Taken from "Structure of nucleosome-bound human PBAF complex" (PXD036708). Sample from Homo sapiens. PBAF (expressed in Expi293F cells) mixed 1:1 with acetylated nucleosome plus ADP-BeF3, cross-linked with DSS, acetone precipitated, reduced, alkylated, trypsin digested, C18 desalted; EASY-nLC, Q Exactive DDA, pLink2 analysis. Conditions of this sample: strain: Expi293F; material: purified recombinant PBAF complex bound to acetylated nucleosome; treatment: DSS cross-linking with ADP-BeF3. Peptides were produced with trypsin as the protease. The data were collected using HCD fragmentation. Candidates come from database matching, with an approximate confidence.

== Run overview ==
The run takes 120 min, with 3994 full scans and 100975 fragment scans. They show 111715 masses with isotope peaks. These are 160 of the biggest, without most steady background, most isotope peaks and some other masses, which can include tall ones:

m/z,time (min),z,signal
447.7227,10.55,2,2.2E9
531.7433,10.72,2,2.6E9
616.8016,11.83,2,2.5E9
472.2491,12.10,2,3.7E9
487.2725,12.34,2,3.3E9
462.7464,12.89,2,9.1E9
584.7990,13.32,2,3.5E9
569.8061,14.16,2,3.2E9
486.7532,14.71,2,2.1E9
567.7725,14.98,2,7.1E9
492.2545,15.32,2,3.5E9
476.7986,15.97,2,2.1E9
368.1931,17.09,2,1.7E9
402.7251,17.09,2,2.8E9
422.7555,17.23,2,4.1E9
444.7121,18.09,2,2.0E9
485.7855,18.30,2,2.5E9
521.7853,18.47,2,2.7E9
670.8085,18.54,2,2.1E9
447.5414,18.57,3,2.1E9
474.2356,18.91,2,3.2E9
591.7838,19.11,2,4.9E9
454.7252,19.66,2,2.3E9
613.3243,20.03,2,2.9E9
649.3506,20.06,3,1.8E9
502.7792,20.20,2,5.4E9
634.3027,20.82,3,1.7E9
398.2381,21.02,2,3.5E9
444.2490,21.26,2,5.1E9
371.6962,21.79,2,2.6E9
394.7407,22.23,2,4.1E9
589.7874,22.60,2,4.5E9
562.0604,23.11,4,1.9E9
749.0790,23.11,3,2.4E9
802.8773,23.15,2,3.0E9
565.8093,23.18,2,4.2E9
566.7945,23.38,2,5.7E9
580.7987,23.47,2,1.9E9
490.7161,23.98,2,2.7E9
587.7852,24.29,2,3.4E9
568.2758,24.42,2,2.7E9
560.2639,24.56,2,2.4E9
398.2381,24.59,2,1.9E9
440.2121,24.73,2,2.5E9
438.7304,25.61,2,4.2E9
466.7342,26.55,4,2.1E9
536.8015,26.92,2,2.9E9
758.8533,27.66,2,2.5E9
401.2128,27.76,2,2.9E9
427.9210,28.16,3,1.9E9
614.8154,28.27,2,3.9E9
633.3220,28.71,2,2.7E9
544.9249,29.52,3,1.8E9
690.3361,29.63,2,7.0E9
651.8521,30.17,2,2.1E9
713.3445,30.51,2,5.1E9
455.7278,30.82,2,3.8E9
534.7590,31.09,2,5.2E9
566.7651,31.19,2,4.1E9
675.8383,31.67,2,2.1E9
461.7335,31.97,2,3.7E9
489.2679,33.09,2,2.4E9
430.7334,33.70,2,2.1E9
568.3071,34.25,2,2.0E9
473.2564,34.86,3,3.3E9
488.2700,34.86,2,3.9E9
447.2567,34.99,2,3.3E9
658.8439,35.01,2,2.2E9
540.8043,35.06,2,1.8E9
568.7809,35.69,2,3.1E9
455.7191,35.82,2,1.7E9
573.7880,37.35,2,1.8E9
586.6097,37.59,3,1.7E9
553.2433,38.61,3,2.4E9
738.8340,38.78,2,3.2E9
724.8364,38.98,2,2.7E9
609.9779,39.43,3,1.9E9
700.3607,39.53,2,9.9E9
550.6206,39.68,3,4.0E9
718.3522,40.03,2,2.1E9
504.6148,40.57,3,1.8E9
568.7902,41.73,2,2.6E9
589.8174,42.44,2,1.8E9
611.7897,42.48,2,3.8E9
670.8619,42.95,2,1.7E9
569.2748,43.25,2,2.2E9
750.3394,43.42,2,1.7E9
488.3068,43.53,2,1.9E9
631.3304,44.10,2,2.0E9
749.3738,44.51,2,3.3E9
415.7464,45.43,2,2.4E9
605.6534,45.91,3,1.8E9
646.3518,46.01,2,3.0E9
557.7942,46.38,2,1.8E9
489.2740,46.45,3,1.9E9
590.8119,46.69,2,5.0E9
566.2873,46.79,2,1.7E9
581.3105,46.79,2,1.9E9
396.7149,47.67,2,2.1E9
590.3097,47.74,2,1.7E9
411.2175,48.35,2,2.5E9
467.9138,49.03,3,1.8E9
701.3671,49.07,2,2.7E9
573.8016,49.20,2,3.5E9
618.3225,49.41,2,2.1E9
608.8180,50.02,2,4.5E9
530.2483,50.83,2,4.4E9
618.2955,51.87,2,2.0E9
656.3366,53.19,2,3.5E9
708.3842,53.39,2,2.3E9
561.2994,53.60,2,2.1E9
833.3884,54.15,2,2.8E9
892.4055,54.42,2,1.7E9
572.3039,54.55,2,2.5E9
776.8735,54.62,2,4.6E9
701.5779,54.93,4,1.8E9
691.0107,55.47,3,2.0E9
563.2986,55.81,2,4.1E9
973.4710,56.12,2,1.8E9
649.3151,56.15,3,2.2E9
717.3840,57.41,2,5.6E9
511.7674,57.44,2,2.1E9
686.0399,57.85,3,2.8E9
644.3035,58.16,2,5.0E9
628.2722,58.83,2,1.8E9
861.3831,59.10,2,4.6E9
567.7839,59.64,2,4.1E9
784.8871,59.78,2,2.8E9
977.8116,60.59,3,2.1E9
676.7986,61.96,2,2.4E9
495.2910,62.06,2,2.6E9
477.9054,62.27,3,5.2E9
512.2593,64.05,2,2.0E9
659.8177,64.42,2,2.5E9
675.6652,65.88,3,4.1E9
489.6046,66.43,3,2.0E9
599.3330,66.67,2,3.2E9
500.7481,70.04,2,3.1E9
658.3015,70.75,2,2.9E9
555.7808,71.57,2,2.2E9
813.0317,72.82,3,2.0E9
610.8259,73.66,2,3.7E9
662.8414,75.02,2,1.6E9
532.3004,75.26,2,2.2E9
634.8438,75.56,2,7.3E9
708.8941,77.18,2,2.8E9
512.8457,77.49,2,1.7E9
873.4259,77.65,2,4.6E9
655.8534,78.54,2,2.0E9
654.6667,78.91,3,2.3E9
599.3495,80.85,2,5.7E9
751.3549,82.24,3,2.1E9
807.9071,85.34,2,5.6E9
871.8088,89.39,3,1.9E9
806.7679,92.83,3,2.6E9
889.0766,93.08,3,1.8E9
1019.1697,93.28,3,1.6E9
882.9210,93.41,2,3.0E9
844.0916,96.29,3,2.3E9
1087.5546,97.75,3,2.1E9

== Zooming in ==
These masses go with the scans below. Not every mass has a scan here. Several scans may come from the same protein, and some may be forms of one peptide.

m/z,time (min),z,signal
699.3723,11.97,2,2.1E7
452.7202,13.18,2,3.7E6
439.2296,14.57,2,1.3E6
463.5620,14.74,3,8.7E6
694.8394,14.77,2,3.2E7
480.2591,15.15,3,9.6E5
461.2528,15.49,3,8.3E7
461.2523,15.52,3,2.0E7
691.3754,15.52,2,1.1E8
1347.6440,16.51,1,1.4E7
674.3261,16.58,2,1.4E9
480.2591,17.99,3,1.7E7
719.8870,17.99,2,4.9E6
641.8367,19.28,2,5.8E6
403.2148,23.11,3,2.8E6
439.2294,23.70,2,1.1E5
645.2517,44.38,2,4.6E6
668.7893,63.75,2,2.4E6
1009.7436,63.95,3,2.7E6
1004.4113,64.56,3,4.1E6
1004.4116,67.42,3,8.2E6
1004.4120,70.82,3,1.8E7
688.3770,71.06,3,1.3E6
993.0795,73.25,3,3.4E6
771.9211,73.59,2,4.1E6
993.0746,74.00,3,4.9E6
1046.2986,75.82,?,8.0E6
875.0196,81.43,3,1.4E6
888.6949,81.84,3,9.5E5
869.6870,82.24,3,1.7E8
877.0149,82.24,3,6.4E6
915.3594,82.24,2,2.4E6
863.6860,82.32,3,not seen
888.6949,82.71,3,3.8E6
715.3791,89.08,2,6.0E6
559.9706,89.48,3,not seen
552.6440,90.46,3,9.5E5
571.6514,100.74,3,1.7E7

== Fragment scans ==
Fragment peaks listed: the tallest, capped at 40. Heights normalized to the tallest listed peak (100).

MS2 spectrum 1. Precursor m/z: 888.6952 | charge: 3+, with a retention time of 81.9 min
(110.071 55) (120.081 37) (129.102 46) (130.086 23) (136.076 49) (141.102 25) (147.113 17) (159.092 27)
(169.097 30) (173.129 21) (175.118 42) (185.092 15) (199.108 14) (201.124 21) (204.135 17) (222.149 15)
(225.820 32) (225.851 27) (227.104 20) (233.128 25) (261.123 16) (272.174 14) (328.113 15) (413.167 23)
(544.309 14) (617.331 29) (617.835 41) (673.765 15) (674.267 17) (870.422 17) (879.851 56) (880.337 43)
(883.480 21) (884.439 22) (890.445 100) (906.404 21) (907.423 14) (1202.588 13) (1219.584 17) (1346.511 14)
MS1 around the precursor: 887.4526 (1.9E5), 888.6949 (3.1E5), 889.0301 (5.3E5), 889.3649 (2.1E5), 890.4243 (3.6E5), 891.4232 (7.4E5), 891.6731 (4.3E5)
Explained peaks: 147.113 = y1 +K, 1346.511 = y11, 673.765 = y11++, 879.851 = y15++, 906.404 = b8, 129.102 = y1-H2O, 130.086 = y1-NH3, 328.113 = int(DPD), 413.167 = int(PAED), 120.081 = Imm-F, 136.076 = Imm-Y, 674.267 = y11++ isotope
First choice: GEPYMSIQPAEDPDDYDD[+57.0215]GFSMK
Posterior probability: 10%
Not ruled out: GEPYMSIQPAEDPDDYD[+57.0215]DGFSMK (confidence 10%); GEPYMSIQPAEDPD[+57.0215]DYDDGFSMK (confidence 5%); GEPYMSIQPAEDPDD[+57.0215]YDDGFSMK (confidence 5%)
Same sequence; the site is what is uncertain.

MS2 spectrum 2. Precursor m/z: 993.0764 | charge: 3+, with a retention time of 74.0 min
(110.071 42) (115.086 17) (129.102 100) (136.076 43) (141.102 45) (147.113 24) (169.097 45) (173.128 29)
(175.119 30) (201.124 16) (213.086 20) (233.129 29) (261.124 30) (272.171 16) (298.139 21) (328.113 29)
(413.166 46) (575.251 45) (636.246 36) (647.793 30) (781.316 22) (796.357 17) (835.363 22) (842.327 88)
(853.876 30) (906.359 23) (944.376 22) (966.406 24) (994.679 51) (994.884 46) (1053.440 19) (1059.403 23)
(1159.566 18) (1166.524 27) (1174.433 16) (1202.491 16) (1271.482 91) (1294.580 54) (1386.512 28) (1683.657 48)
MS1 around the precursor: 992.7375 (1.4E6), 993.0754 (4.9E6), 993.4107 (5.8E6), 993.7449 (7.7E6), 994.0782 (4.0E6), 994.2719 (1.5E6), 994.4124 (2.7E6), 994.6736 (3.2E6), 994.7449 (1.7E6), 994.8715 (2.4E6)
Explained peaks: 147.113 = y1 +K, 781.316 = y7, 944.376 = y8 +Y, 1059.403 = y9 +D, 1174.433 = y10 +D, 1271.482 = y11 +P, 636.246 = y11++, 1386.512 = y12 +D, 1683.657 = y15 +PAE, 842.327 = y15++, 906.359 = y16++ +Q, 575.251 = b5, 835.363 = b7 +PY, 966.406 = b8 +M, 1053.440 = b9 +S, 1166.524 = b10 +I, 1294.580 = b11 +Q, 647.793 = b11++, 796.357 = b14++ +PAE, 853.876 = b15++ +D, 129.102 = y1-H2O, 261.124 = y2-NH3, 141.102 = int(PA-CO), 169.097 = int(PA), 173.128 = int(SI-CO), 201.124 = int(SI), 213.086 = int(DP), 298.139 = int(PAE), 328.113 = int(DPD), 413.166 = int(PAED), 136.076 = Imm-Y
First choice: MEKGEPYMSIQPAEDPDDYDD[-18.0106]GFSMK
Posterior probability: 30%
Not ruled out: MEKGEPYMSIQPAEDPDDYD[-18.0106]DGFSMK (confidence 30%); MEKGEPYMSIQPAEDPDDYDDGFS[-18.0106]MK (confidence 25%)
Same sequence; the site is what is uncertain.

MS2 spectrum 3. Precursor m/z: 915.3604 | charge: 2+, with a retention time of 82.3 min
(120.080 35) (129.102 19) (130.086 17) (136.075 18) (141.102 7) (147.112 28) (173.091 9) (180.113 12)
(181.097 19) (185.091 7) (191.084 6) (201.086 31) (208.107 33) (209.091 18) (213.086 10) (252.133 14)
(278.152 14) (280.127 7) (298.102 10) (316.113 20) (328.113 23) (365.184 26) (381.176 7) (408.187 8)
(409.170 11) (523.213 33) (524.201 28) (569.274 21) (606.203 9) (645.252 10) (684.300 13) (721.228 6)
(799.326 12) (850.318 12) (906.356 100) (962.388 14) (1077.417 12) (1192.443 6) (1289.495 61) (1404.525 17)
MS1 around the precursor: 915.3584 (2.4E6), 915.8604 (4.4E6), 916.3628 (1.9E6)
Explained peaks: 147.112 = y1 +K, 278.152 = y2 +M, 365.184 = y3 +S, 569.274 = y5 +GF, 684.300 = y6 +D, 799.326 = y7 +D, 962.388 = y8 +Y, 1077.417 = y9 +D, 1192.443 = y10 +D, 1289.495 = y11 +P, 645.252 = y11++, 1404.525 = y12 +D, 129.102 = y1-H2O, 130.086 = y1-NH3, 208.107 = b2-H2O, 209.091 = b2-NH3, 280.127 = b3-NH3, 408.187 = b4-H2O, 409.170 = b4-NH3, 523.213 = b5-H2O, 524.201 = b5-NH3, 850.318 = b8-H2O, 906.356 = precursor-H2O++, 173.091 = int(AE-CO), 185.091 = int(DP-CO), 201.086 = int(AE), 213.086 = int(DP), 298.102 = int(AED-H2O), 316.113 = int(AED), 328.113 = int(DPD), 606.203 = int(PDDYD), 721.228 = int(PDDYDD), 120.080 = Imm-F, 136.075 = Imm-Y
First choice: QPAEDPDDYDDGFSMK
Posterior probability: 99%

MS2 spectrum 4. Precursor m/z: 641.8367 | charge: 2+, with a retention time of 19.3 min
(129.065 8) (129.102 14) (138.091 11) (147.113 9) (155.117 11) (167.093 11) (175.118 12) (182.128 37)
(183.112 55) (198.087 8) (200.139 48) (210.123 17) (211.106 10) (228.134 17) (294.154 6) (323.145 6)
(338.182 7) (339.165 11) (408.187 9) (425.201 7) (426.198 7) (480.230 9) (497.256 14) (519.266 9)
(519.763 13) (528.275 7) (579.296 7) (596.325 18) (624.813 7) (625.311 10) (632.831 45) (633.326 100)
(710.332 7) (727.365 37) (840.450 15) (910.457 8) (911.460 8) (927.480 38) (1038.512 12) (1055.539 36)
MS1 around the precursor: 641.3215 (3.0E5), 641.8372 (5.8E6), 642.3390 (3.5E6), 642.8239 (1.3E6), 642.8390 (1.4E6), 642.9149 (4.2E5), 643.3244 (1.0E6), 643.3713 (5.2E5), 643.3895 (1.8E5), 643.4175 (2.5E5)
Explained peaks: 175.118 = y1 +R, 497.256 = y3 +H[+57.0215]Q, 596.325 = y4 +V, 727.365 = y5 +M, 840.450 = y6 +L, 927.480 = y7 +S, 1055.539 = y8 +Q, 528.275 = y8++, 228.134 = b2 +QV, 480.230 = y3-NH3, 579.296 = y4-NH3, 710.332 = y5-NH3, 910.457 = y7-NH3, 1038.512 = y8-NH3, 519.266 = y8-H2O++, 519.763 = y8-NH3++, 210.123 = b2-H2O, 211.106 = b2-NH3, 338.182 = b3-H2O, 339.165 = b3-NH3, 426.198 = b4-NH3, 200.139 = a2, 632.831 = precursor-H2O++, 633.326 = precursor-NH3++, 294.154 = int(VH[+57.0215]), 323.145 = int(H[+57.0215]Q), 911.460 = y7-NH3 isotope
First choice: QVQSLMVH[+57.0215]QR
Posterior probability: 75%

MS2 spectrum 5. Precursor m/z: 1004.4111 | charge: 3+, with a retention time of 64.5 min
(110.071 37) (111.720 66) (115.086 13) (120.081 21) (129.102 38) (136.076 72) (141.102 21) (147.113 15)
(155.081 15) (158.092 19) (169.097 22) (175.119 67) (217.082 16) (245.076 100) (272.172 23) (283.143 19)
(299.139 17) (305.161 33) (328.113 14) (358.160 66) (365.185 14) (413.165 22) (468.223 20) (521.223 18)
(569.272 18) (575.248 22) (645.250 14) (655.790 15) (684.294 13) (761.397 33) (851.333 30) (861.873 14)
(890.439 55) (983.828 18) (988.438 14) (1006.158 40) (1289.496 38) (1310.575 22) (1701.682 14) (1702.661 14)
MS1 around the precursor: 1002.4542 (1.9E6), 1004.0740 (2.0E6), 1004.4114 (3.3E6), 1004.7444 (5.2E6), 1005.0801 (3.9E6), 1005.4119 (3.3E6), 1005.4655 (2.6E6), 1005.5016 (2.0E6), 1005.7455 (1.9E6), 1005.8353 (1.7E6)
Against scan 3, this peptide measures about 1181.51 Da heavier. Recurring here: scan 3's y1, y3, y5, y6, y11 and y11++.
Explained peaks: 147.113 = y1 +K, 365.185 = y3 +SM, 569.272 = y5 +GF, 684.294 = y6 +D, 1289.496 = y11, 645.250 = y11++, 851.333 = y15++, 575.248 = b5, 1310.575 = b11, 655.790 = b11++, 861.873 = b15++, 129.102 = y1-H2O, 328.113 = int(DPD), 413.165 = int(PAED), 120.081 = Imm-F, 136.076 = Imm-Y
First choice: MEKGEPYM[+15.9949]SIQPAEDPDDYDDGFSMK
Posterior probability: 90%

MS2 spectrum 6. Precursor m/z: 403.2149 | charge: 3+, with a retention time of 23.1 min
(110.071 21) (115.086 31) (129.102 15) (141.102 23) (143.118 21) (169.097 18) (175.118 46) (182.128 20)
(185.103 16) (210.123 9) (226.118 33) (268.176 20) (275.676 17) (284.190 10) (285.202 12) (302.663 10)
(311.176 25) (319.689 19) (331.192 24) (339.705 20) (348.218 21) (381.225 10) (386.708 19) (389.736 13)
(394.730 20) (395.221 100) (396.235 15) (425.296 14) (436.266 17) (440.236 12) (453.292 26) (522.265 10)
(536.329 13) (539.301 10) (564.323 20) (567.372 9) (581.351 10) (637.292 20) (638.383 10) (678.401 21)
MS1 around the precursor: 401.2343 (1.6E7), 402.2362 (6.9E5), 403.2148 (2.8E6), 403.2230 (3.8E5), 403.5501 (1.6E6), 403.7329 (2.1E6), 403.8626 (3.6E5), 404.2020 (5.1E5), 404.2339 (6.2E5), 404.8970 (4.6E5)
Explained peaks: 175.118 = y1 +R, 440.236 = y3 +HQ, 539.301 = y4 +V, 210.123 = b2-H2O, 110.071 = Imm-H
First choice: QVQS[-18.0106]LMVHQR
Posterior probability: 35%

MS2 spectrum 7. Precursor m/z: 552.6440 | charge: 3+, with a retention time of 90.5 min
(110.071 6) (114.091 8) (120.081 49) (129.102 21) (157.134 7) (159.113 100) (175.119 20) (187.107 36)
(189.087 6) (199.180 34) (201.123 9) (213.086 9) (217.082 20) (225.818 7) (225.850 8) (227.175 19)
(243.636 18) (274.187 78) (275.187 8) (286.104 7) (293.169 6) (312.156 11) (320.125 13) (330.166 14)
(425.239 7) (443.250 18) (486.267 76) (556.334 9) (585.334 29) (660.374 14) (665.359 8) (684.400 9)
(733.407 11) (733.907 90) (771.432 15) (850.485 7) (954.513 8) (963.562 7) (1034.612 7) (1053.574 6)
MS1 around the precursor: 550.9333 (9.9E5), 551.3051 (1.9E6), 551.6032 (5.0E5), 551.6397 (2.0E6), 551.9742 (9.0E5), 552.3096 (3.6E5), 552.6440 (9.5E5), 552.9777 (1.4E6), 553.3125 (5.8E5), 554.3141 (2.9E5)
Explained peaks: 175.119 = y1 +R, 274.187 = y2 +V, 486.267 = y4 +PD, 243.636 = y4++, 585.334 = y5 +V, 293.169 = y5++, 684.400 = y6 +V, 771.432 = y7 +S, 227.175 = b2 +LI, 443.250 = b4 +SE, 556.334 = b5 +I, 425.239 = b4-H2O, 954.513 = b9-H2O, 1053.574 = b10-H2O, 199.180 = a2, 159.113 = int(SV-CO), 187.107 = int(SV), 189.087 = int(SE-CO), 201.123 = int(IS), 213.086 = int(PD), 217.082 = int(SE), 312.156 = int(VPD), 330.166 = int(ISE)
First choice: LISEILSESVVPDVR
Posterior probability: 99%

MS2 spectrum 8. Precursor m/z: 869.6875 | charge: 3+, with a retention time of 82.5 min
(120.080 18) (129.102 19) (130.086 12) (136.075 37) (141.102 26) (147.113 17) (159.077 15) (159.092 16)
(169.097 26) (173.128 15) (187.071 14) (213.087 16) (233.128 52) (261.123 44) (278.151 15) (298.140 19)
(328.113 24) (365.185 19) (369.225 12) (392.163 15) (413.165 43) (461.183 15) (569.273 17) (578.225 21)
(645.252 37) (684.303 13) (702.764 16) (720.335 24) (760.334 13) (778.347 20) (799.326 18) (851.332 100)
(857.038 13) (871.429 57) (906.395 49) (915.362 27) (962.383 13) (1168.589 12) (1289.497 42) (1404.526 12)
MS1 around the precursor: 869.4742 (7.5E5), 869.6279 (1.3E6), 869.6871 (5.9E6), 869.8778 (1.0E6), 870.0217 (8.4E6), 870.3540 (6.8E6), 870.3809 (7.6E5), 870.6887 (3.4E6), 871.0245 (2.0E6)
Relative to scan 3, this peptide measures about 777.33 Da heavier. The two peak together, so the shorter may have broken off the longer in the ion source. Shared peaks include scan 3's y3, y5, y6, y7, y8, y11, y11++ and y12.
Explained peaks: 147.113 = y1 +K, 278.151 = y2 +M, 365.185 = y3 +S, 569.273 = y5 +GF, 684.303 = y6 +D, 799.326 = y7 +D, 962.383 = y8 +Y, 1289.497 = y11 +PDD, 645.252 = y11++, 1404.526 = y12 +D, 702.764 = y12++, 851.332 = y15++ +PAE, 915.362 = y16++ +Q, 187.071 = b2 +GE, 578.225 = b5 +PYM, 778.347 = b7 +SI, 906.395 = b8 +Q, 129.102 = y1-H2O, 130.086 = y1-NH3, 261.123 = y2-NH3, 760.334 = b7-H2O, 159.077 = a2, 141.102 = int(PA-CO), 169.097 = int(PA), 213.087 = int(DP), 298.140 = int(PAE), 328.113 = int(DPD), 392.163 = int(PYM), 413.165 = int(PAED), 720.335 = int(PYMSIQ), 120.080 = Imm-F, 136.075 = Imm-Y
First choice: GEPYMSIQPAEDPDDYDDGFSMK
Posterior probability: 99%

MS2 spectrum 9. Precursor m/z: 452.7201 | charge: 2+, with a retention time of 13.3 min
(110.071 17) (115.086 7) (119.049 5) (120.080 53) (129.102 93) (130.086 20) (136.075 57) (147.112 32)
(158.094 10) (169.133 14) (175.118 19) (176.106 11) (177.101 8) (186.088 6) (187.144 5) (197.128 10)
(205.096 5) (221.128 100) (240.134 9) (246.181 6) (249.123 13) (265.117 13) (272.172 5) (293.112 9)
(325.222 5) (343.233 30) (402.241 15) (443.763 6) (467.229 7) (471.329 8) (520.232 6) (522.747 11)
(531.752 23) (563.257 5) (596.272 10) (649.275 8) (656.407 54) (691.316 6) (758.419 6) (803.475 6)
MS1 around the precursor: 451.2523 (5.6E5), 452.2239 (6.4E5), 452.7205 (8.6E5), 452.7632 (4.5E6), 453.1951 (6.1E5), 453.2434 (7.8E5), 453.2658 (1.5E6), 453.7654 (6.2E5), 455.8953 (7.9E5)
Explained peaks: 175.118 = y1 +R, 520.232 = y4 +EES, 649.275 = y5 +E, 158.094 = y1-NH3, 115.086 = a2
First choice: AALEEESR
Posterior probability: 70%

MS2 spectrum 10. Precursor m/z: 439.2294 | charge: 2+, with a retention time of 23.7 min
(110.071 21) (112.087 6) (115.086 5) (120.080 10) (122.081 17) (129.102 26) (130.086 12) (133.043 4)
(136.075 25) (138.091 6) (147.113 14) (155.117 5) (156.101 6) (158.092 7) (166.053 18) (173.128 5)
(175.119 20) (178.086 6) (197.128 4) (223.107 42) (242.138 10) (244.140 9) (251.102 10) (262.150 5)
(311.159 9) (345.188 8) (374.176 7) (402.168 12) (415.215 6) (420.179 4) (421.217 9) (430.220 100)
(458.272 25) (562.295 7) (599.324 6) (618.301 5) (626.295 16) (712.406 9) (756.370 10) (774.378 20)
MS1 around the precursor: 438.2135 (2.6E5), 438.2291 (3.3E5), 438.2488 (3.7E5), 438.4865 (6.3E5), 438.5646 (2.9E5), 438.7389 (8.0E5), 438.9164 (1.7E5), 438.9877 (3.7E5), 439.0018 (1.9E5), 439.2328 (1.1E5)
Explained peaks: none
First choice: not identified

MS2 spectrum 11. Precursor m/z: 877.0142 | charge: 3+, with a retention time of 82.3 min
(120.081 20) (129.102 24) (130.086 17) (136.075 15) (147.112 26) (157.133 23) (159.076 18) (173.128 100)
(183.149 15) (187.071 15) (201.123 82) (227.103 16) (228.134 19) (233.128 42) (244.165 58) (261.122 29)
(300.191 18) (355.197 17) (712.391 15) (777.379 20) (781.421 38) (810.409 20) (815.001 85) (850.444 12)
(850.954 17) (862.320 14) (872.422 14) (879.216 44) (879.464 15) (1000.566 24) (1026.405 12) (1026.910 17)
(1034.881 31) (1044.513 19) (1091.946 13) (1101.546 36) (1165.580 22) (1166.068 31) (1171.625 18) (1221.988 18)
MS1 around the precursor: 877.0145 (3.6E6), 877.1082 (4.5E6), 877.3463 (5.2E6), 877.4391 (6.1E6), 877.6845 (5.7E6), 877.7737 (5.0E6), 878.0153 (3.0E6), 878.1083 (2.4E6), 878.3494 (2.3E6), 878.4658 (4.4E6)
Explained peaks: 147.112 = y1 +K, 862.320 = y15++, 1026.405 = y18++ +SIQ, 1091.946 = y19++ +M, 1221.988 = y21++ +PY, 187.071 = b2 +GE, 129.102 = y1-H2O, 130.086 = y1-NH3, 261.122 = y2-NH3, 159.076 = a2, 120.081 = Imm-F, 136.075 = Imm-Y, 1026.910 = y18++ isotope
First choice: GEPYMSIQPAEDPDDYDDGFSMK with a sodium ion in place of a proton (+21.982 Da) (unlocalised)
Posterior probability: 40%

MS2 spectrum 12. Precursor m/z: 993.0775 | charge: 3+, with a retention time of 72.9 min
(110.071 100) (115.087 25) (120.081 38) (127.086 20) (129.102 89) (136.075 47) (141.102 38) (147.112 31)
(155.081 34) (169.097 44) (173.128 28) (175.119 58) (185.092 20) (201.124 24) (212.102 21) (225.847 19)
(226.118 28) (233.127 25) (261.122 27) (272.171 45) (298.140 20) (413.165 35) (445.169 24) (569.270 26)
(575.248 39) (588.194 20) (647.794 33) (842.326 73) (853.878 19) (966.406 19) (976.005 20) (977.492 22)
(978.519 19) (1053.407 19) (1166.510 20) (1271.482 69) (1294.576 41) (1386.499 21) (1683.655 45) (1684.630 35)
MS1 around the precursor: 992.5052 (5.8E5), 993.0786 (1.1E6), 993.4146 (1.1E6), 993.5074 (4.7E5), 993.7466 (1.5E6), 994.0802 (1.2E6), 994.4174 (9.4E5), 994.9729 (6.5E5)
Explained peaks: 147.112 = y1 +K, 569.270 = y5, 1271.482 = y11, 1386.499 = y12 +D, 1683.655 = y15 +PAE, 842.326 = y15++, 575.248 = b5, 966.406 = b8 +PYM, 1166.510 = b10 +SI, 1294.576 = b11 +Q, 647.794 = b11++, 853.878 = b15++, 129.102 = y1-H2O, 261.122 = y2-NH3, 298.140 = int(PAE), 413.165 = int(PAED), 588.194 = int(PD[-18.0106]DYD), 120.081 = Imm-F, 136.075 = Imm-Y
First choice: MEKGEPYMSIQPAEDPD[-18.0106]DYDDGFSMK
Posterior probability: 10%
Not ruled out: MEKGEPYMSIQPAEDPDD[-18.0106]YDDGFSMK (confidence 10%); MEKGEPYMSIQPAEDPDDYD[-18.0106]DGFSMK (confidence 10%); MEKGEPYMSIQPAEDPDDYDD[-18.0106]GFSMK (confidence 10%)
Same sequence; the site is what is uncertain.

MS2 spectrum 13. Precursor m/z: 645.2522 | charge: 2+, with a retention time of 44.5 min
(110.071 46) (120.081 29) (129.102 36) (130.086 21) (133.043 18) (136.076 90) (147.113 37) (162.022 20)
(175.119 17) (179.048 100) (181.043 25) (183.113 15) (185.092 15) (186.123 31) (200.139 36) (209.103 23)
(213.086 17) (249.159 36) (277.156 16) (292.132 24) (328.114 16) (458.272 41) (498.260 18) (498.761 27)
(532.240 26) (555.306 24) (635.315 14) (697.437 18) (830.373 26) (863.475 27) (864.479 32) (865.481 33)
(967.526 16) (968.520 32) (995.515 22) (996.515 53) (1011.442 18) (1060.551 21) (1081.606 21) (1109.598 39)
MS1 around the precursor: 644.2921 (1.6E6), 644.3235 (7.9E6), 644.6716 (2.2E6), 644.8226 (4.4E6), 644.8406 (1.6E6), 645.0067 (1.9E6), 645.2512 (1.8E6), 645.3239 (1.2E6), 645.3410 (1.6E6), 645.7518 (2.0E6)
Explained peaks: 147.113 = y1 +K, 213.086 = b2 +PD, 328.114 = b3 +D, 129.102 = y1-H2O, 130.086 = y1-NH3, 185.092 = a2, 120.081 = Imm-F, 136.076 = Imm-Y
First choice: PDDYDDGFSMK
Posterior probability: 55%

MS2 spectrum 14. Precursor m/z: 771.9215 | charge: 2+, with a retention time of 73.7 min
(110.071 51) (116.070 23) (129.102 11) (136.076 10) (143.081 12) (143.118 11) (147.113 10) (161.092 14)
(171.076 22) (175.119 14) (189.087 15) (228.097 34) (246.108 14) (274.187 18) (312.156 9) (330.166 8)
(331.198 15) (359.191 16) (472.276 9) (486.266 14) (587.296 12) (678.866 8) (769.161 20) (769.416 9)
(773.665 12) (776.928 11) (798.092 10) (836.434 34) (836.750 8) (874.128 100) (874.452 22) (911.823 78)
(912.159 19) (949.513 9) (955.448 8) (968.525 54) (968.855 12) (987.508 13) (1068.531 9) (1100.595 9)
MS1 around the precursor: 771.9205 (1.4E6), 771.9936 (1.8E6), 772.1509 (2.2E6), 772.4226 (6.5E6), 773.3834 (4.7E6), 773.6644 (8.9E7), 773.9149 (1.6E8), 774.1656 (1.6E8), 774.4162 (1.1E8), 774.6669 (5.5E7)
Against scan 7, this peptide measures about 113.08 Da lighter. Shared peaks include scan 7's y1, y2 and y4. Moved by the same mass: scan 7's b4 to 330.166 (b3 here).
Explained peaks: 175.119 = y1 +R, 274.187 = y2 +V, 486.266 = y4 +PD, 987.508 = y9, 1100.595 = y10 +L, 330.166 = b3 +ISE, 312.156 = b3-H2O
First choice: ISEILSESVVPDVR
Posterior probability: 90%

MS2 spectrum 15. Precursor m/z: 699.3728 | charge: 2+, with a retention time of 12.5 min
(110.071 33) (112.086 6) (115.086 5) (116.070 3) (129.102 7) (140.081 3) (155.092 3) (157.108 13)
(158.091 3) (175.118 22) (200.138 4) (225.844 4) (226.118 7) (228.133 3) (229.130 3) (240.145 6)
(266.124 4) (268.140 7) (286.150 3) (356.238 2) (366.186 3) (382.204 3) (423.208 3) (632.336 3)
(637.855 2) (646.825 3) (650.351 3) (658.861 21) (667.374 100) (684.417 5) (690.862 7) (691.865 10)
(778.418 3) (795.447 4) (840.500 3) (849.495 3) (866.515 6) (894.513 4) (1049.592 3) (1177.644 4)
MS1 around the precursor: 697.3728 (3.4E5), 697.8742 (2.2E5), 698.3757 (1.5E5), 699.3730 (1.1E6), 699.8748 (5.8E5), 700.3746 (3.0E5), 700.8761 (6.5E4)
Explained peaks: 175.118 = y1 +R, 157.108 = y1-H2O, 158.091 = y1-NH3, 286.150 = y2-NH3, 423.208 = y3-NH3, 1049.592 = y9-CH4SO, 1177.644 = y10-CH4SO, 268.140 = b2-NH3, 795.447 = b7-CH4SO, 894.513 = b8-CH4SO, 356.238 = a3, 667.374 = precursor-CH4SO++, 690.862 = precursor-NH3++, 110.071 = Imm-H, 112.086 = Imm-R-NH3
First choice: RQVQSLM[+15.9949]VHQR
Posterior probability: 60%

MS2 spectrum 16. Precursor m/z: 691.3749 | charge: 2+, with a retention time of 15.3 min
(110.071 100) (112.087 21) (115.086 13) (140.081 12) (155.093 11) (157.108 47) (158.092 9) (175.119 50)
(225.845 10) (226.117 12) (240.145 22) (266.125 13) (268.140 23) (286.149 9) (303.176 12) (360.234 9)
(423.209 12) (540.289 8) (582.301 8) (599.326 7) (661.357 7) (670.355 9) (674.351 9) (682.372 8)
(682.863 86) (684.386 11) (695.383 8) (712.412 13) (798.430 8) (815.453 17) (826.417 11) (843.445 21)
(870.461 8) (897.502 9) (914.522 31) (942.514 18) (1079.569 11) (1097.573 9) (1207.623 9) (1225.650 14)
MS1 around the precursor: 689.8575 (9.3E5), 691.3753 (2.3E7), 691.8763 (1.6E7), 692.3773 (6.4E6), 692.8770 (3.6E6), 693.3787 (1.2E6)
Explained peaks: 175.119 = y1 +R, 303.176 = y2 +Q, 670.355 = y5 +MVH, 870.461 = y7 +SL, 1097.573 = y9 +VQ, 1225.650 = y10 +Q, 599.326 = b5, 712.412 = b6 +L, 843.445 = b7 +M, 942.514 = b8 +V, 1079.569 = b9 +H, 540.289 = b9++, 1207.623 = b10 +Q, 157.108 = y1-H2O, 158.092 = y1-NH3, 286.149 = y2-NH3, 423.209 = y3-NH3, 268.140 = b2-NH3, 582.301 = b5-NH3, 695.383 = b6-NH3, 826.417 = b7-NH3, 815.453 = a7, 914.522 = a8, 682.372 = precursor-H2O++, 682.863 = precursor-NH3++, 266.125 = int(HQ), 110.071 = Imm-H, 112.087 = Imm-R-NH3
First choice: RQVQSLMVHQR
Posterior probability: 99%

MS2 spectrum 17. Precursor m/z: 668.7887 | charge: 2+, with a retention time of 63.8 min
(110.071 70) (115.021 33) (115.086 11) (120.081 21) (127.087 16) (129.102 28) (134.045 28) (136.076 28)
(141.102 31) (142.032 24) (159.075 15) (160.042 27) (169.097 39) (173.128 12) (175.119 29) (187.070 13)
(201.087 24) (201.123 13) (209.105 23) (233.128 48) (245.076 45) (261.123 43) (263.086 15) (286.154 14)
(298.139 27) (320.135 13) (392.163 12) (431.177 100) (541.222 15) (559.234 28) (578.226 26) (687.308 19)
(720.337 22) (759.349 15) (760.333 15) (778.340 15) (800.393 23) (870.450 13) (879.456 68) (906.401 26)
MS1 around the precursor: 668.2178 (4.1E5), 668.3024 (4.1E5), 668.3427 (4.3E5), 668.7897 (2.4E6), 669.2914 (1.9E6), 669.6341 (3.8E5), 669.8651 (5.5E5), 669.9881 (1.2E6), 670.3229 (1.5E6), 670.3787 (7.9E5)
Against scan 8, this peptide measures about 1270.48 Da lighter. Shared peaks include scan 8's b2, b5, b7 and b8. Moved by the same mass: that scan's y12 to 134.045 (y1 here).
Explained peaks: 134.045 = y1 +D, 263.086 = y2 +E, 431.177 = y4 +PA, 559.234 = y5 +Q, 759.349 = y7 +SI, 187.070 = b2 +GE, 578.226 = b5 +PYM, 778.340 = b7 +SI, 906.401 = b8 +Q, 245.076 = y2-H2O, 541.222 = y5-H2O, 760.333 = b7-H2O, 159.075 = a2, 298.139 = int(PAE), 392.163 = int(PYM), 720.337 = int(PYMSIQ), 136.076 = Imm-Y
First choice: GEPYMSIQPAED
Posterior probability: 99%

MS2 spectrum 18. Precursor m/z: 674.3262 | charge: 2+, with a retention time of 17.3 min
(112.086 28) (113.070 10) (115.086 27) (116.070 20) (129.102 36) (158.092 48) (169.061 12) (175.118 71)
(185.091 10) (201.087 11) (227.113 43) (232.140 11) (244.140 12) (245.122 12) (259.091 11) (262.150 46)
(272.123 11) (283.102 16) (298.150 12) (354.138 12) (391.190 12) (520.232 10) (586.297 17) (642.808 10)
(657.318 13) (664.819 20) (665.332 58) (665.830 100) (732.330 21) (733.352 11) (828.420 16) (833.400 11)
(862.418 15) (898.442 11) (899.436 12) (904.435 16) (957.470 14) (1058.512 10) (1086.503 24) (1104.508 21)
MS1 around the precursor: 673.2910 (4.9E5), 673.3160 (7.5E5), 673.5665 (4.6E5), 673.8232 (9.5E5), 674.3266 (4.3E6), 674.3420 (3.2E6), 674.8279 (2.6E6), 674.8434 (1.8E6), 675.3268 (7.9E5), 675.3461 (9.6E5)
Explained peaks: 175.118 = y1 +R, 262.150 = y2 +S, 391.190 = y3 +E, 520.232 = y4 +E, 833.400 = y7 +ALE, 904.435 = y8 +A, 1104.508 = y10 +AE, 244.140 = b2 +SR, 586.297 = b6, 828.420 = b8 +LE, 957.470 = b9 +E, 1086.503 = b10 +E, 158.092 = y1-NH3, 245.122 = y2-NH3, 227.113 = b2-NH3, 298.150 = b3-NH3, 1058.512 = a10, 201.087 = int(AE), 259.091 = int(EE), 272.123 = int(AEA), 112.086 = Imm-R-NH3
First choice: SRAEAALEEESR
Posterior probability: 99%

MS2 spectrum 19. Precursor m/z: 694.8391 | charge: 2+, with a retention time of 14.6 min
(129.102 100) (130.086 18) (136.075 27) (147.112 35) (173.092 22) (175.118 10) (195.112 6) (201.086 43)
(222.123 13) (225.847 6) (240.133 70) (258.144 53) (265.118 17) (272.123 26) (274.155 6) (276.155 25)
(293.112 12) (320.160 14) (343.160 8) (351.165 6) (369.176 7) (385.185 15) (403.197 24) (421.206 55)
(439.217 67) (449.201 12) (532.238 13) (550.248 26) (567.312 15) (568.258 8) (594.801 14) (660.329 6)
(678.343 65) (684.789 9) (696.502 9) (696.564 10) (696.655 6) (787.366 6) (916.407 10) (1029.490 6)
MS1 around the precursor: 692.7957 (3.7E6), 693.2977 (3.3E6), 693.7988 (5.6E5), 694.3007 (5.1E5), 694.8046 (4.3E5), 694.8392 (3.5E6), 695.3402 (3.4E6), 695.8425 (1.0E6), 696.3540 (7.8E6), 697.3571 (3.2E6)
Explained peaks: 175.118 = y1 +R, 594.801 = y10++, 201.086 = b2 +AE, 272.123 = b3 +A, 343.160 = b4 +A, 787.366 = y6-NH3, 916.407 = y7-NH3, 1029.490 = y8-NH3, 173.092 = a2
First choice: AEAALEEESRQR
Posterior probability: 90%

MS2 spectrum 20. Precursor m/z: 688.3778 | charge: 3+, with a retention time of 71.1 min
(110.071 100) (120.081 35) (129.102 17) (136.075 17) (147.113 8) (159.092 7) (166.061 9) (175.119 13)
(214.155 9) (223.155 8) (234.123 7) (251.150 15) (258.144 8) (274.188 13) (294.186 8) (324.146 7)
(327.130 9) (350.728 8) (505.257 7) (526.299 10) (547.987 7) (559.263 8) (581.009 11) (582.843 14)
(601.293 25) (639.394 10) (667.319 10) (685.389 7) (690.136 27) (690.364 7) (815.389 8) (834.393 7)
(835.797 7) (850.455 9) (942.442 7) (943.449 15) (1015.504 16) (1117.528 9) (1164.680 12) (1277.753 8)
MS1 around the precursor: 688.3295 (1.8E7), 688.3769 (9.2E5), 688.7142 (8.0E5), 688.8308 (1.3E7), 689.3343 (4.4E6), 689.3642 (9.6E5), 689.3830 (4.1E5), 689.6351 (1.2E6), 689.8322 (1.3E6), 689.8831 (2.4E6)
Compared with scan 7, this peptide measures about 407.20 Da heavier. The peaks in common include scan 7's y1 and y2. Shifted by that mass: that scan's b4 to 850.455 (b7 here).
Explained peaks: 175.119 = y1 +R, 274.188 = y2 +V, 850.455 = b7, 690.364 = b12++, 110.071 = Imm-H
First choice: NHRLISEILSESVVPDVR
Posterior probability: 60%

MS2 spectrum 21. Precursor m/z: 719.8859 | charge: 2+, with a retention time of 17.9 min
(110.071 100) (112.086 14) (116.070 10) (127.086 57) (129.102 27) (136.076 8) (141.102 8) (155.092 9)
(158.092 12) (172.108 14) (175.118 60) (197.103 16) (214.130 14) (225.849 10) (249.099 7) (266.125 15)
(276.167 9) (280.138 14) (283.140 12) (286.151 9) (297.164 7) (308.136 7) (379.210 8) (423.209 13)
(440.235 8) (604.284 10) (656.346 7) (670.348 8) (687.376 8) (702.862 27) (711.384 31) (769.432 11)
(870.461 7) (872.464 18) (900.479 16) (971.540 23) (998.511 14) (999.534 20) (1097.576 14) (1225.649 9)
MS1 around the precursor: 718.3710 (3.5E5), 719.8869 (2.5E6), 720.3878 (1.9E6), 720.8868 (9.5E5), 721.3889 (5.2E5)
Against scan 16, this peptide measures about 57.02 Da heavier. Recurring here: that scan's y1, y5, y7, y9 and y10. Moved by the same mass: scan 16's b5 to 656.346, b6 to 769.432, b7 to 900.479, b8 to 999.534.
Explained peaks: 175.118 = y1 +R, 440.235 = y3 +HQ, 670.348 = y5 +MV, 870.461 = y7 +SL, 998.511 = y8 +Q, 1097.576 = y9 +V, 1225.649 = y10 +Q, 214.130 = b1 +[+57.0215]-R, 656.346 = b5, 769.432 = b6 +L, 900.479 = b7 +M, 999.534 = b8 +V, 158.092 = y1-NH3, 286.151 = y2-NH3, 423.209 = y3-NH3, 971.540 = a8, 711.384 = precursor-NH3++, 266.125 = int(HQ), 110.071 = Imm-H, 112.086 = Imm-R-NH3
First choice: [+57.0215]-RQVQSLMVHQR
Posterior probability: 90%

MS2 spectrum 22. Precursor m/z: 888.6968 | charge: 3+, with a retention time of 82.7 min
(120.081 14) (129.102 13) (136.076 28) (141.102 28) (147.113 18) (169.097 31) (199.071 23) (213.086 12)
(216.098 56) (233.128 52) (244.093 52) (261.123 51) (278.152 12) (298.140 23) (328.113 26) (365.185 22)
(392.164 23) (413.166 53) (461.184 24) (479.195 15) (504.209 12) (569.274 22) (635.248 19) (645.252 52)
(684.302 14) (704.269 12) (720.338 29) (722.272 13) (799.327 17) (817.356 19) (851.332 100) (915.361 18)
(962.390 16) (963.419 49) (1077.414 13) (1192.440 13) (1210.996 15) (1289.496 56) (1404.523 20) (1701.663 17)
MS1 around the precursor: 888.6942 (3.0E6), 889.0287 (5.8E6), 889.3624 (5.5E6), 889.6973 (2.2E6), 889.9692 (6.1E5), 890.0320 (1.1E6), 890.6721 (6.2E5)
Against scan 8, this peptide measures about 57.03 Da heavier. Recurring here: scan 8's y6, y7, y8, y11, y11++, y12, y15++ and y16++. Shifted by that mass: scan 8's b2 to 244.093, b5 to 635.248, b8 to 963.419.
Explained peaks: 147.113 = y1 +K, 278.152 = y2 +M, 365.185 = y3 +S, 569.274 = y5 +GF, 684.302 = y6 +D, 799.327 = y7 +D, 962.390 = y8 +Y, 1077.414 = y9 +D, 1192.440 = y10 +D, 1289.496 = y11 +P, 645.252 = y11++, 1404.523 = y12 +D, 1701.663 = y15 +PAE, 851.332 = y15++, 915.361 = y16++ +Q, 1210.996 = y21++, 244.093 = b2 +[+57.0215]-GE, 504.209 = b4 +PY, 635.248 = b5 +M, 963.419 = b8 +SIQ, 129.102 = y1-H2O, 261.123 = y2-NH3, 704.269 = b6-H2O, 817.356 = b7-H2O, 216.098 = a2, 141.102 = int(PA-CO), 169.097 = int(PA), 213.086 = int(DP), 298.140 = int(PAE), 328.113 = int(DPD), 392.164 = int(PYM), 413.166 = int(PAED), 479.195 = int(PYMS), 720.338 = int(PYMSIQ), 120.081 = Imm-F, 136.076 = Imm-Y
First choice: [+57.0215]-GEPYMSIQPAEDPDDYDDGFSMK
Posterior probability: 55%
Not ruled out: GE[+57.0215]PYMSIQPAEDPDDYDDGFSMK (confidence 15%)
Same sequence; the site is what is uncertain.

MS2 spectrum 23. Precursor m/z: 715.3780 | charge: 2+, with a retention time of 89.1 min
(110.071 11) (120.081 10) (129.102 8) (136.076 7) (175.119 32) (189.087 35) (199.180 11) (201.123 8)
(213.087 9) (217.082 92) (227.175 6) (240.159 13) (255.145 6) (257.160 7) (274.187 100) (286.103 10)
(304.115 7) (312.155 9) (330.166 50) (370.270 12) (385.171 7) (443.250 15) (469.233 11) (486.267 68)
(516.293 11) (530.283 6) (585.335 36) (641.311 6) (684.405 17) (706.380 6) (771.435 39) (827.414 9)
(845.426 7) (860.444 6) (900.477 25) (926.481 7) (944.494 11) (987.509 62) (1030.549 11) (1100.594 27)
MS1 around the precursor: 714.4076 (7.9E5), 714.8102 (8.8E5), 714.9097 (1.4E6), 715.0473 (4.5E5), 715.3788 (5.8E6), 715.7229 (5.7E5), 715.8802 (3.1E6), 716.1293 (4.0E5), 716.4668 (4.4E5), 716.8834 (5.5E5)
Compared with scan 14, the neutral mass is about 113.09 Da lighter. Recurring here: scan 14's y1, y2, y4, y9 and y10. Moved by the same mass: that scan's b3 to 217.082 (b2 here).
Explained peaks: 175.119 = y1 +R, 274.187 = y2 +V, 486.267 = y4 +PD, 585.335 = y5 +V, 684.405 = y6 +V, 771.435 = y7 +S, 900.477 = y8 +E, 987.509 = y9 +S, 1100.594 = y10 +L, 217.082 = b2 +SE, 330.166 = b3 +I, 443.250 = b4 +L, 530.283 = b5 +S, 845.426 = b8 +ESV, 944.494 = b9 +V, 257.160 = y2-NH3, 312.155 = b3-H2O, 641.311 = b6-H2O, 827.414 = b8-H2O, 926.481 = b9-H2O, 189.087 = a2, 706.380 = precursor-H2O++, 199.180 = int(IL-CO), 201.123 = int(LS), 213.087 = int(PD), 227.175 = int(IL), 286.103 = int(SES-H2O), 304.115 = int(SES)
First choice: SEILSESVVPDVR
Posterior probability: 99%

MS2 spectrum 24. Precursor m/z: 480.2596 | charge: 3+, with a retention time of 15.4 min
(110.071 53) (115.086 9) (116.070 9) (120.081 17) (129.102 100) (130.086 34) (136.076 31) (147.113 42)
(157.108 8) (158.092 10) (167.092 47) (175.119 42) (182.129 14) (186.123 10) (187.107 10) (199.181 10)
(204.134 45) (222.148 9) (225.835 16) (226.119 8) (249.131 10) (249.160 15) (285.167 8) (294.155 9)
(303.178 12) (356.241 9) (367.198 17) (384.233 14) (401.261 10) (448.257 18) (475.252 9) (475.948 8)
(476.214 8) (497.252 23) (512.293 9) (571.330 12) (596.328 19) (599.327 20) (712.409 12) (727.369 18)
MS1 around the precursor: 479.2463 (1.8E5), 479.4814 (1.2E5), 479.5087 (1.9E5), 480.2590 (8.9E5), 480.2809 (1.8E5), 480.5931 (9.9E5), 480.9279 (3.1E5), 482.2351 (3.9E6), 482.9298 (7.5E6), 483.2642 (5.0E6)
Compared with scan 16, the neutral mass is about 57.02 Da heavier. Recurring here: that scan's b5, b6, y1 and y2. Moved by the same mass: that scan's y5 to 727.369.
Explained peaks: 175.119 = y1 +R, 303.178 = y2 +Q, 497.252 = y3 +H[+57.0215], 249.131 = y3++, 596.328 = y4 +V, 727.369 = y5 +M, 285.167 = b2 +RQ, 384.233 = b3 +V, 512.293 = b4 +Q, 599.327 = b5 +S, 712.409 = b6 +L, 157.108 = y1-H2O, 158.092 = y1-NH3, 356.241 = a3, 571.330 = a5, 110.071 = Imm-H
First choice: RQVQSLMVH[+57.0215]QR
Posterior probability: 90%

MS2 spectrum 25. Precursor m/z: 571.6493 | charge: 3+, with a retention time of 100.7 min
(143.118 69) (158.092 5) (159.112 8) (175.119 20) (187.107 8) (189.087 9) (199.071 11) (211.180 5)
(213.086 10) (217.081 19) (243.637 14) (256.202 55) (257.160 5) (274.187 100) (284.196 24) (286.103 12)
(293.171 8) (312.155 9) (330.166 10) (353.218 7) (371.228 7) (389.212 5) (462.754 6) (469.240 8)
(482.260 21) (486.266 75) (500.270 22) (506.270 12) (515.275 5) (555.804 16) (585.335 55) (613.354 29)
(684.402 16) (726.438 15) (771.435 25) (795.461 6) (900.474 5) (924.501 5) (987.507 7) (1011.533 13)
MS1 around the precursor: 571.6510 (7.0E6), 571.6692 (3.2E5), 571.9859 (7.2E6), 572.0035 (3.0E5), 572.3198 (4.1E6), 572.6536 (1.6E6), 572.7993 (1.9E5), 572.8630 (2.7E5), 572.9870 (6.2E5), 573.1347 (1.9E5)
Compared with scan 7, the neutral mass is about 57.02 Da heavier. Recurring here: scan 7's y1, y2, y4, y4++, y5, y5++, y6 and y7. Moved by the same mass: scan 7's b2 to 284.196, b4 to 500.270, b5 to 613.354.
Explained peaks: 175.119 = y1 +R, 274.187 = y2 +V, 389.212 = y3 +D, 486.266 = y4 +P, 243.637 = y4++, 585.335 = y5 +V, 293.171 = y5++, 684.402 = y6 +V, 771.435 = y7 +S, 900.474 = y8 +E, 987.507 = y9 +S, 284.196 = b2 +[+57.0215]-LI, 371.228 = b3 +S, 500.270 = b4 +E, 613.354 = b5 +I, 726.438 = b6 +L, 158.092 = y1-NH3, 257.160 = y2-NH3, 469.240 = y4-NH3, 353.218 = b3-H2O, 482.260 = b4-H2O, 795.461 = b7-H2O, 924.501 = b8-H2O, 1011.533 = b9-H2O, 143.118 = a1, 256.202 = a2, 159.112 = int(SV-CO), 187.107 = int(SV), 189.087 = int(SE-CO), 199.071 = int(SE-H2O), 213.086 = int(PD), 217.081 = int(SE), 312.155 = int(VPD), 330.166 = int(ISE)
First choice: [+57.0215]-LISEILSESVVPDVR
Posterior probability: 70%

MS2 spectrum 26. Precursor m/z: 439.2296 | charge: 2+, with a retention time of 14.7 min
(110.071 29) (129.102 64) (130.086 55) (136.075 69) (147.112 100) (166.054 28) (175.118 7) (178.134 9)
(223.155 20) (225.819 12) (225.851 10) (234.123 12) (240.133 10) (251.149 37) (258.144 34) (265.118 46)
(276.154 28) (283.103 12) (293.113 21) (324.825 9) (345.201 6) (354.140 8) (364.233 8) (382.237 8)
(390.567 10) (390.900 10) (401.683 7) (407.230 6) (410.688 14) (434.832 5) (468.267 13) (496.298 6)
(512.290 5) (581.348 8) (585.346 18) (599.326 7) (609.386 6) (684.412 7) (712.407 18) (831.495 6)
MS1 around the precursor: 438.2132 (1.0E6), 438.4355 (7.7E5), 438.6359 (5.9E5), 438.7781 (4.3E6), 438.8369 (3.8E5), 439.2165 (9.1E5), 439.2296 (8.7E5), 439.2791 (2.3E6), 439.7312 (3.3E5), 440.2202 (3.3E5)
Explained peaks: 166.054 = y1 +M[+15.9949], 512.290 = b4, 599.326 = b5 +S, 712.407 = b6 +L, 684.412 = a6, 407.230 = precursor-CH4SO++
First choice: RQVQSLM[+15.9949]
Posterior probability: 40%

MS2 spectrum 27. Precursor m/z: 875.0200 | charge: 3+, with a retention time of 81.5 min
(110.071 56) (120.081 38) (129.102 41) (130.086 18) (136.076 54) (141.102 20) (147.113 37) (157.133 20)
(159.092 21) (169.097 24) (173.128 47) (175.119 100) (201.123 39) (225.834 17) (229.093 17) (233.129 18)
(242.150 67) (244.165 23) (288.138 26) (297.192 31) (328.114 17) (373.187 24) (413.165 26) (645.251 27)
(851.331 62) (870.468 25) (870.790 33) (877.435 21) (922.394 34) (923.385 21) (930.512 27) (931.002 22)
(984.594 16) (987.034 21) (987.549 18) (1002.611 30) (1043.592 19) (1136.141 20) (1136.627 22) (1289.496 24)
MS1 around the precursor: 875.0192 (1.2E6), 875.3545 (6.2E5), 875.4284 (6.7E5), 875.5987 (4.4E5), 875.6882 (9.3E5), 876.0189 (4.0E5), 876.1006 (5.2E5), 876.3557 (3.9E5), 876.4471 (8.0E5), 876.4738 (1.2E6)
Against scan 8, this peptide measures about 16.00 Da heavier. Shared peaks include scan 8's y1, y11, y11++ and y15++. Shifted by that mass: scan 8's b8 to 922.394.
Explained peaks: 147.113 = y1 +K, 1289.496 = y11, 645.251 = y11++, 851.331 = y15++, 922.394 = b8, 129.102 = y1-H2O, 130.086 = y1-NH3, 328.114 = int(DPD), 413.165 = int(PAED), 120.081 = Imm-F, 136.076 = Imm-Y
First choice: GEPYM[+15.9949]SIQPAEDPDDYDDGFSMK
Posterior probability: 60%

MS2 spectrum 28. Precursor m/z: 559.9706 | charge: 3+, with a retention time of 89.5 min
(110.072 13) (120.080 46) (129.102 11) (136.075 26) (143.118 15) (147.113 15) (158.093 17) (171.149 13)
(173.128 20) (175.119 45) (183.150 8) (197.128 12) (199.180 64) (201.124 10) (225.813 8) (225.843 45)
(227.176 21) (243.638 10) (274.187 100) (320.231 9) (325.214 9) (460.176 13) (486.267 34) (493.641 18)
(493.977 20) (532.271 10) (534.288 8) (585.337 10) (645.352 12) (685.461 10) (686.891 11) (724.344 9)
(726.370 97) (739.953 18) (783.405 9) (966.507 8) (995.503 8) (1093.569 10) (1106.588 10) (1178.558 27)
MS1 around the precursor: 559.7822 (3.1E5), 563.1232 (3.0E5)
Explained peaks: 175.119 = y1 +R, 274.187 = y2 +V, 486.267 = y4 +PD, 243.638 = y4++, 585.337 = y5 +V, 726.370 = y13++, 227.176 = b2 +LI, 1093.569 = b10, 158.093 = y1-NH3, 199.180 = a2, 173.128 = int(IS-CO), 197.128 = int(VP), 201.124 = int(IS)
First choice: LISEILSESVVPDVR with a sodium ion in place of a proton (+21.982 Da); the site is not settled
Posterior probability: 40%

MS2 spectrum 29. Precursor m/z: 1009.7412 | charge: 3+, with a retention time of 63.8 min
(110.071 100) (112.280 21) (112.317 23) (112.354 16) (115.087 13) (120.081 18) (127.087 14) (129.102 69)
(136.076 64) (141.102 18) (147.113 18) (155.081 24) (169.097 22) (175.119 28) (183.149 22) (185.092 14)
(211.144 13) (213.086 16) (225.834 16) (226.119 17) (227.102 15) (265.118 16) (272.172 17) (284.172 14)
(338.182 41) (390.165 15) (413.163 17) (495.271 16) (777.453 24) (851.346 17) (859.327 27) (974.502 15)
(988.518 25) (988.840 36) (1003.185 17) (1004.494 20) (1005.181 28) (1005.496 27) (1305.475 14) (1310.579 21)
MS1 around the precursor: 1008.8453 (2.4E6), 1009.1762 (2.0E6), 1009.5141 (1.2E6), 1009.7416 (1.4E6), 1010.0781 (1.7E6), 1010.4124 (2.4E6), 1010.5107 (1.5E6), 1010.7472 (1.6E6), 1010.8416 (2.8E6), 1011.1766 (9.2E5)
Explained peaks: 147.113 = y1 +K, 1305.475 = y11, 859.327 = y15++, 851.346 = b7, 1310.579 = b11, 129.102 = y1-H2O, 213.086 = b2-CH4SO, 120.081 = Imm-F, 136.076 = Imm-Y
First choice: M[+15.9949]EKGEPYMSIQPAEDPDDYDDGFSM[+15.9949]K
Posterior probability: 30%
Not ruled out: MEKGEPYM[+15.9949]SIQPAEDPDDYDDGFSM[+15.9949]K (confidence 30%)
Same sequence; the site is what is uncertain.

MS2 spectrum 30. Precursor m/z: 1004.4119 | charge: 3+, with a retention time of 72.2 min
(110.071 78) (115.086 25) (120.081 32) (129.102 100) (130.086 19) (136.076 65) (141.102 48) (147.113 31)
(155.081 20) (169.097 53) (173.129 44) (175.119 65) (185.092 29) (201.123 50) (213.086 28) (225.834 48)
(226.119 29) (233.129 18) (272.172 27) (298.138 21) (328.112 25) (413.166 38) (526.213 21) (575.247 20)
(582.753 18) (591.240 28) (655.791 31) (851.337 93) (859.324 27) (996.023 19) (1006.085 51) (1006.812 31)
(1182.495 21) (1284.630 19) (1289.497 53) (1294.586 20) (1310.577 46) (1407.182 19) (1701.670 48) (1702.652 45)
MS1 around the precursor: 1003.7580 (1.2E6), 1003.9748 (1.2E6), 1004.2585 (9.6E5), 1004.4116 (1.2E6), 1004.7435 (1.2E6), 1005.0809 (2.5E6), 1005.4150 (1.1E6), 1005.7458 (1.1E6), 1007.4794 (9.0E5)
The same precursor as scan 5, but 8 min later. Shared peaks include scan 5's b5, b11, b11++, y1, y11 and y15++.
Explained peaks: 147.113 = y1 +K, 1289.497 = y11, 1701.670 = y15, 851.337 = y15++, 575.247 = b5, 1182.495 = b10, 1310.577 = b11 +Q, 655.791 = b11++, 129.102 = y1-H2O, 130.086 = y1-NH3, 526.213 = b9-H2O++, 582.753 = b10-H2O++, 298.138 = int(PAE), 328.112 = int(DPD), 413.166 = int(PAED), 120.081 = Imm-F, 136.076 = Imm-Y
First choice: MEKGEPYM[+15.9949]SIQPAEDPDDYDDGFSMK
Posterior probability: 55%

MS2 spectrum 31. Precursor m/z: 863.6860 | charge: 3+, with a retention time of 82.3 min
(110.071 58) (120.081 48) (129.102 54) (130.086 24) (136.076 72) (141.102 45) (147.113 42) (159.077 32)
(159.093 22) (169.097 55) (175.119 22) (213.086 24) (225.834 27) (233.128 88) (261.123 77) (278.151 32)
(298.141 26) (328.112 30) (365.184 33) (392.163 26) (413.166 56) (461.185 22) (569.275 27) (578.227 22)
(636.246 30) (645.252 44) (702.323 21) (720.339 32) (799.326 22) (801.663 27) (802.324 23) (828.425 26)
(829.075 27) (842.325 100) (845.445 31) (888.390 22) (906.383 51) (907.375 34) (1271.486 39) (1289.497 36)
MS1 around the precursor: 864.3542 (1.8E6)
Explained peaks: none
First choice: no confident match

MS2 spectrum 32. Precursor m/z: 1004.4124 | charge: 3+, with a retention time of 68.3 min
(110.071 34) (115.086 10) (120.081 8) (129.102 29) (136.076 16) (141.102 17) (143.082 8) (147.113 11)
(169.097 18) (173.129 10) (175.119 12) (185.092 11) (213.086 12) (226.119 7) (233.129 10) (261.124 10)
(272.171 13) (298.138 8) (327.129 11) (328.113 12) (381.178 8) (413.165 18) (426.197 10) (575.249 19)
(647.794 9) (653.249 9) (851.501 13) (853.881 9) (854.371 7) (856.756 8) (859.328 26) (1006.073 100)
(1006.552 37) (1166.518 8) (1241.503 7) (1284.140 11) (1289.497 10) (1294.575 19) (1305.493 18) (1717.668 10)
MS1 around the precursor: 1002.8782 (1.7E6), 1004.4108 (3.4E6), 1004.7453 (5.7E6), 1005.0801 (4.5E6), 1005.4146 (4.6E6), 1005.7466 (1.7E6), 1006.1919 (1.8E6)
Explained peaks: 147.113 = y1 +K, 381.178 = y3 +SM[+15.9949], 1305.493 = y11, 653.249 = y11++, 1717.668 = y15, 859.328 = y15++, 575.249 = b5, 1166.518 = b10, 1294.575 = b11 +Q, 647.794 = b11++, 853.881 = b15++, 129.102 = y1-H2O, 298.138 = int(PAE), 328.113 = int(DPD), 413.165 = int(PAED), 426.197 = int(QPAE), 120.081 = Imm-F, 136.076 = Imm-Y
First choice: MEKGEPYMSIQPAEDPDDYDDGFSM[+15.9949]K
Posterior probability: 60%

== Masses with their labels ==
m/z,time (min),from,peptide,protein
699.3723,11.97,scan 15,RQVQSLM[+15.9949]VHQR (uncertain),"SMARCE1, if the peptide is right"
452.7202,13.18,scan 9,AALEEESR (uncertain),"SMARCE1, if the peptide is right"
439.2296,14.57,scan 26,RQVQSLM[+15.9949] (only a guess),"SMARCE1, if the peptide is right"
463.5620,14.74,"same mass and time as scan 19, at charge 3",AEAALEEESRQR,SMARCE1
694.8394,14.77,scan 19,AEAALEEESRQR,SMARCE1
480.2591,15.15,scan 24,RQVQSLMVH[+57.0215]QR,SMARCE1
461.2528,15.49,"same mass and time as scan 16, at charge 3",RQVQSLMVHQR,SMARCE1
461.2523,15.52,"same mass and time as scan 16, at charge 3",RQVQSLMVHQR,SMARCE1
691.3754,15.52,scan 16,RQVQSLMVHQR,SMARCE1
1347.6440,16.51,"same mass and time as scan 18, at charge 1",SRAEAALEEESR,SMARCE1
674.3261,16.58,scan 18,SRAEAALEEESR,SMARCE1
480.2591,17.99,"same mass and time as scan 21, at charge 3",[+57.0215]-RQVQSLMVHQR,SMARCE1
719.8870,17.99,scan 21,[+57.0215]-RQVQSLMVHQR,SMARCE1
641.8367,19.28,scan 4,QVQSLMVH[+57.0215]QR (uncertain),"SMARCE1, if the peptide is right"
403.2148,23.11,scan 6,QVQS[-18.0106]LMVHQR (only a guess),"SMARCE1, if the peptide is right"
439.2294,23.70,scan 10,unknown,-
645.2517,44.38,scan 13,PDDYDDGFSMK (uncertain),"SMARCE1, if the peptide is right"
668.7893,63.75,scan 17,GEPYMSIQPAED,SMARCE1
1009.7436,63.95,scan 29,M[+15.9949]EKGEPYMSIQPAEDPDDYDDGFSM[+15.9949]K (only a guess),"SMARCE1, if the peptide is right"
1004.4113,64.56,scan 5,MEKGEPYM[+15.9949]SIQPAEDPDDYDDGFSMK,SMARCE1
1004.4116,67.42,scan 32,MEKGEPYMSIQPAEDPDDYDDGFSM[+15.9949]K (uncertain),"SMARCE1, if the peptide is right"
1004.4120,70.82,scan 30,MEKGEPYM[+15.9949]SIQPAEDPDDYDDGFSMK (uncertain),"SMARCE1, if the peptide is right"
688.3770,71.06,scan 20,NHRLISEILSESVVPDVR (uncertain),"SMARCE1, if the peptide is right"
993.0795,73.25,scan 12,MEKGEPYMSIQPAEDPD[-18.0106]DYDDGFSMK (only a guess),"SMARCE1, if the peptide is right"
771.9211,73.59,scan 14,ISEILSESVVPDVR,SMARCE1
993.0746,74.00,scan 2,MEKGEPYMSIQPAEDPDDYDD[-18.0106]GFSMK (site uncertain),SMARCE1
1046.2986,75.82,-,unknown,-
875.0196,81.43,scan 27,GEPYM[+15.9949]SIQPAEDPDDYDDGFSMK (uncertain),"SMARCE1, if the peptide is right"
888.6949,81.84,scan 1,GEPYMSIQPAEDPDDYDD[+57.0215]GFSMK (only a guess),"SMARCE1, if the peptide is right"
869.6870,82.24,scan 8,GEPYMSIQPAEDPDDYDDGFSMK,SMARCE1
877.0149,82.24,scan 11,"GEPYMSIQPAEDPDDYDDGFSMK plus a sodium ion in place of a proton (+21.982 Da), site not determined (only a guess)","SMARCE1, if the peptide is right"
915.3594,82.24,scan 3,QPAEDPDDYDDGFSMK,SMARCE1
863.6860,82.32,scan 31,unknown,-
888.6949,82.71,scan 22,[+57.0215]-GEPYMSIQPAEDPDDYDDGFSMK (uncertain),"SMARCE1, if the peptide is right"
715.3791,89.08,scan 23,SEILSESVVPDVR,SMARCE1
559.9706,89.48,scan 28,LISEILSESVVPDVR with a sodium ion in place of a proton (+21.982 Da) (unlocalised) (only a guess),"SMARCE1, if the peptide is right"
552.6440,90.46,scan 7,LISEILSESVVPDVR,SMARCE1
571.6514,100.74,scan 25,[+57.0215]-LISEILSESVVPDVR (uncertain),"SMARCE1, if the peptide is right"

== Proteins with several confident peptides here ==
- Scans 2, 3, 5, 7, 8, 14, 16, 17, 18, 19, 21, 23 and 24: 10 peptides of SWI/SNF-related matrix-associated actin-dependent regulator of chromatin subfamily E member 1 (SMARCE1, Q969G3). These scans cover residues 147-160, 164-189, 202-216 and 229-239 of its 411 residues. Scans 1, 4, 6, 9, 11, 12, 13, 15, 20, 22, 25, 26, 27, 28, 29, 30 and 32 may belong here too.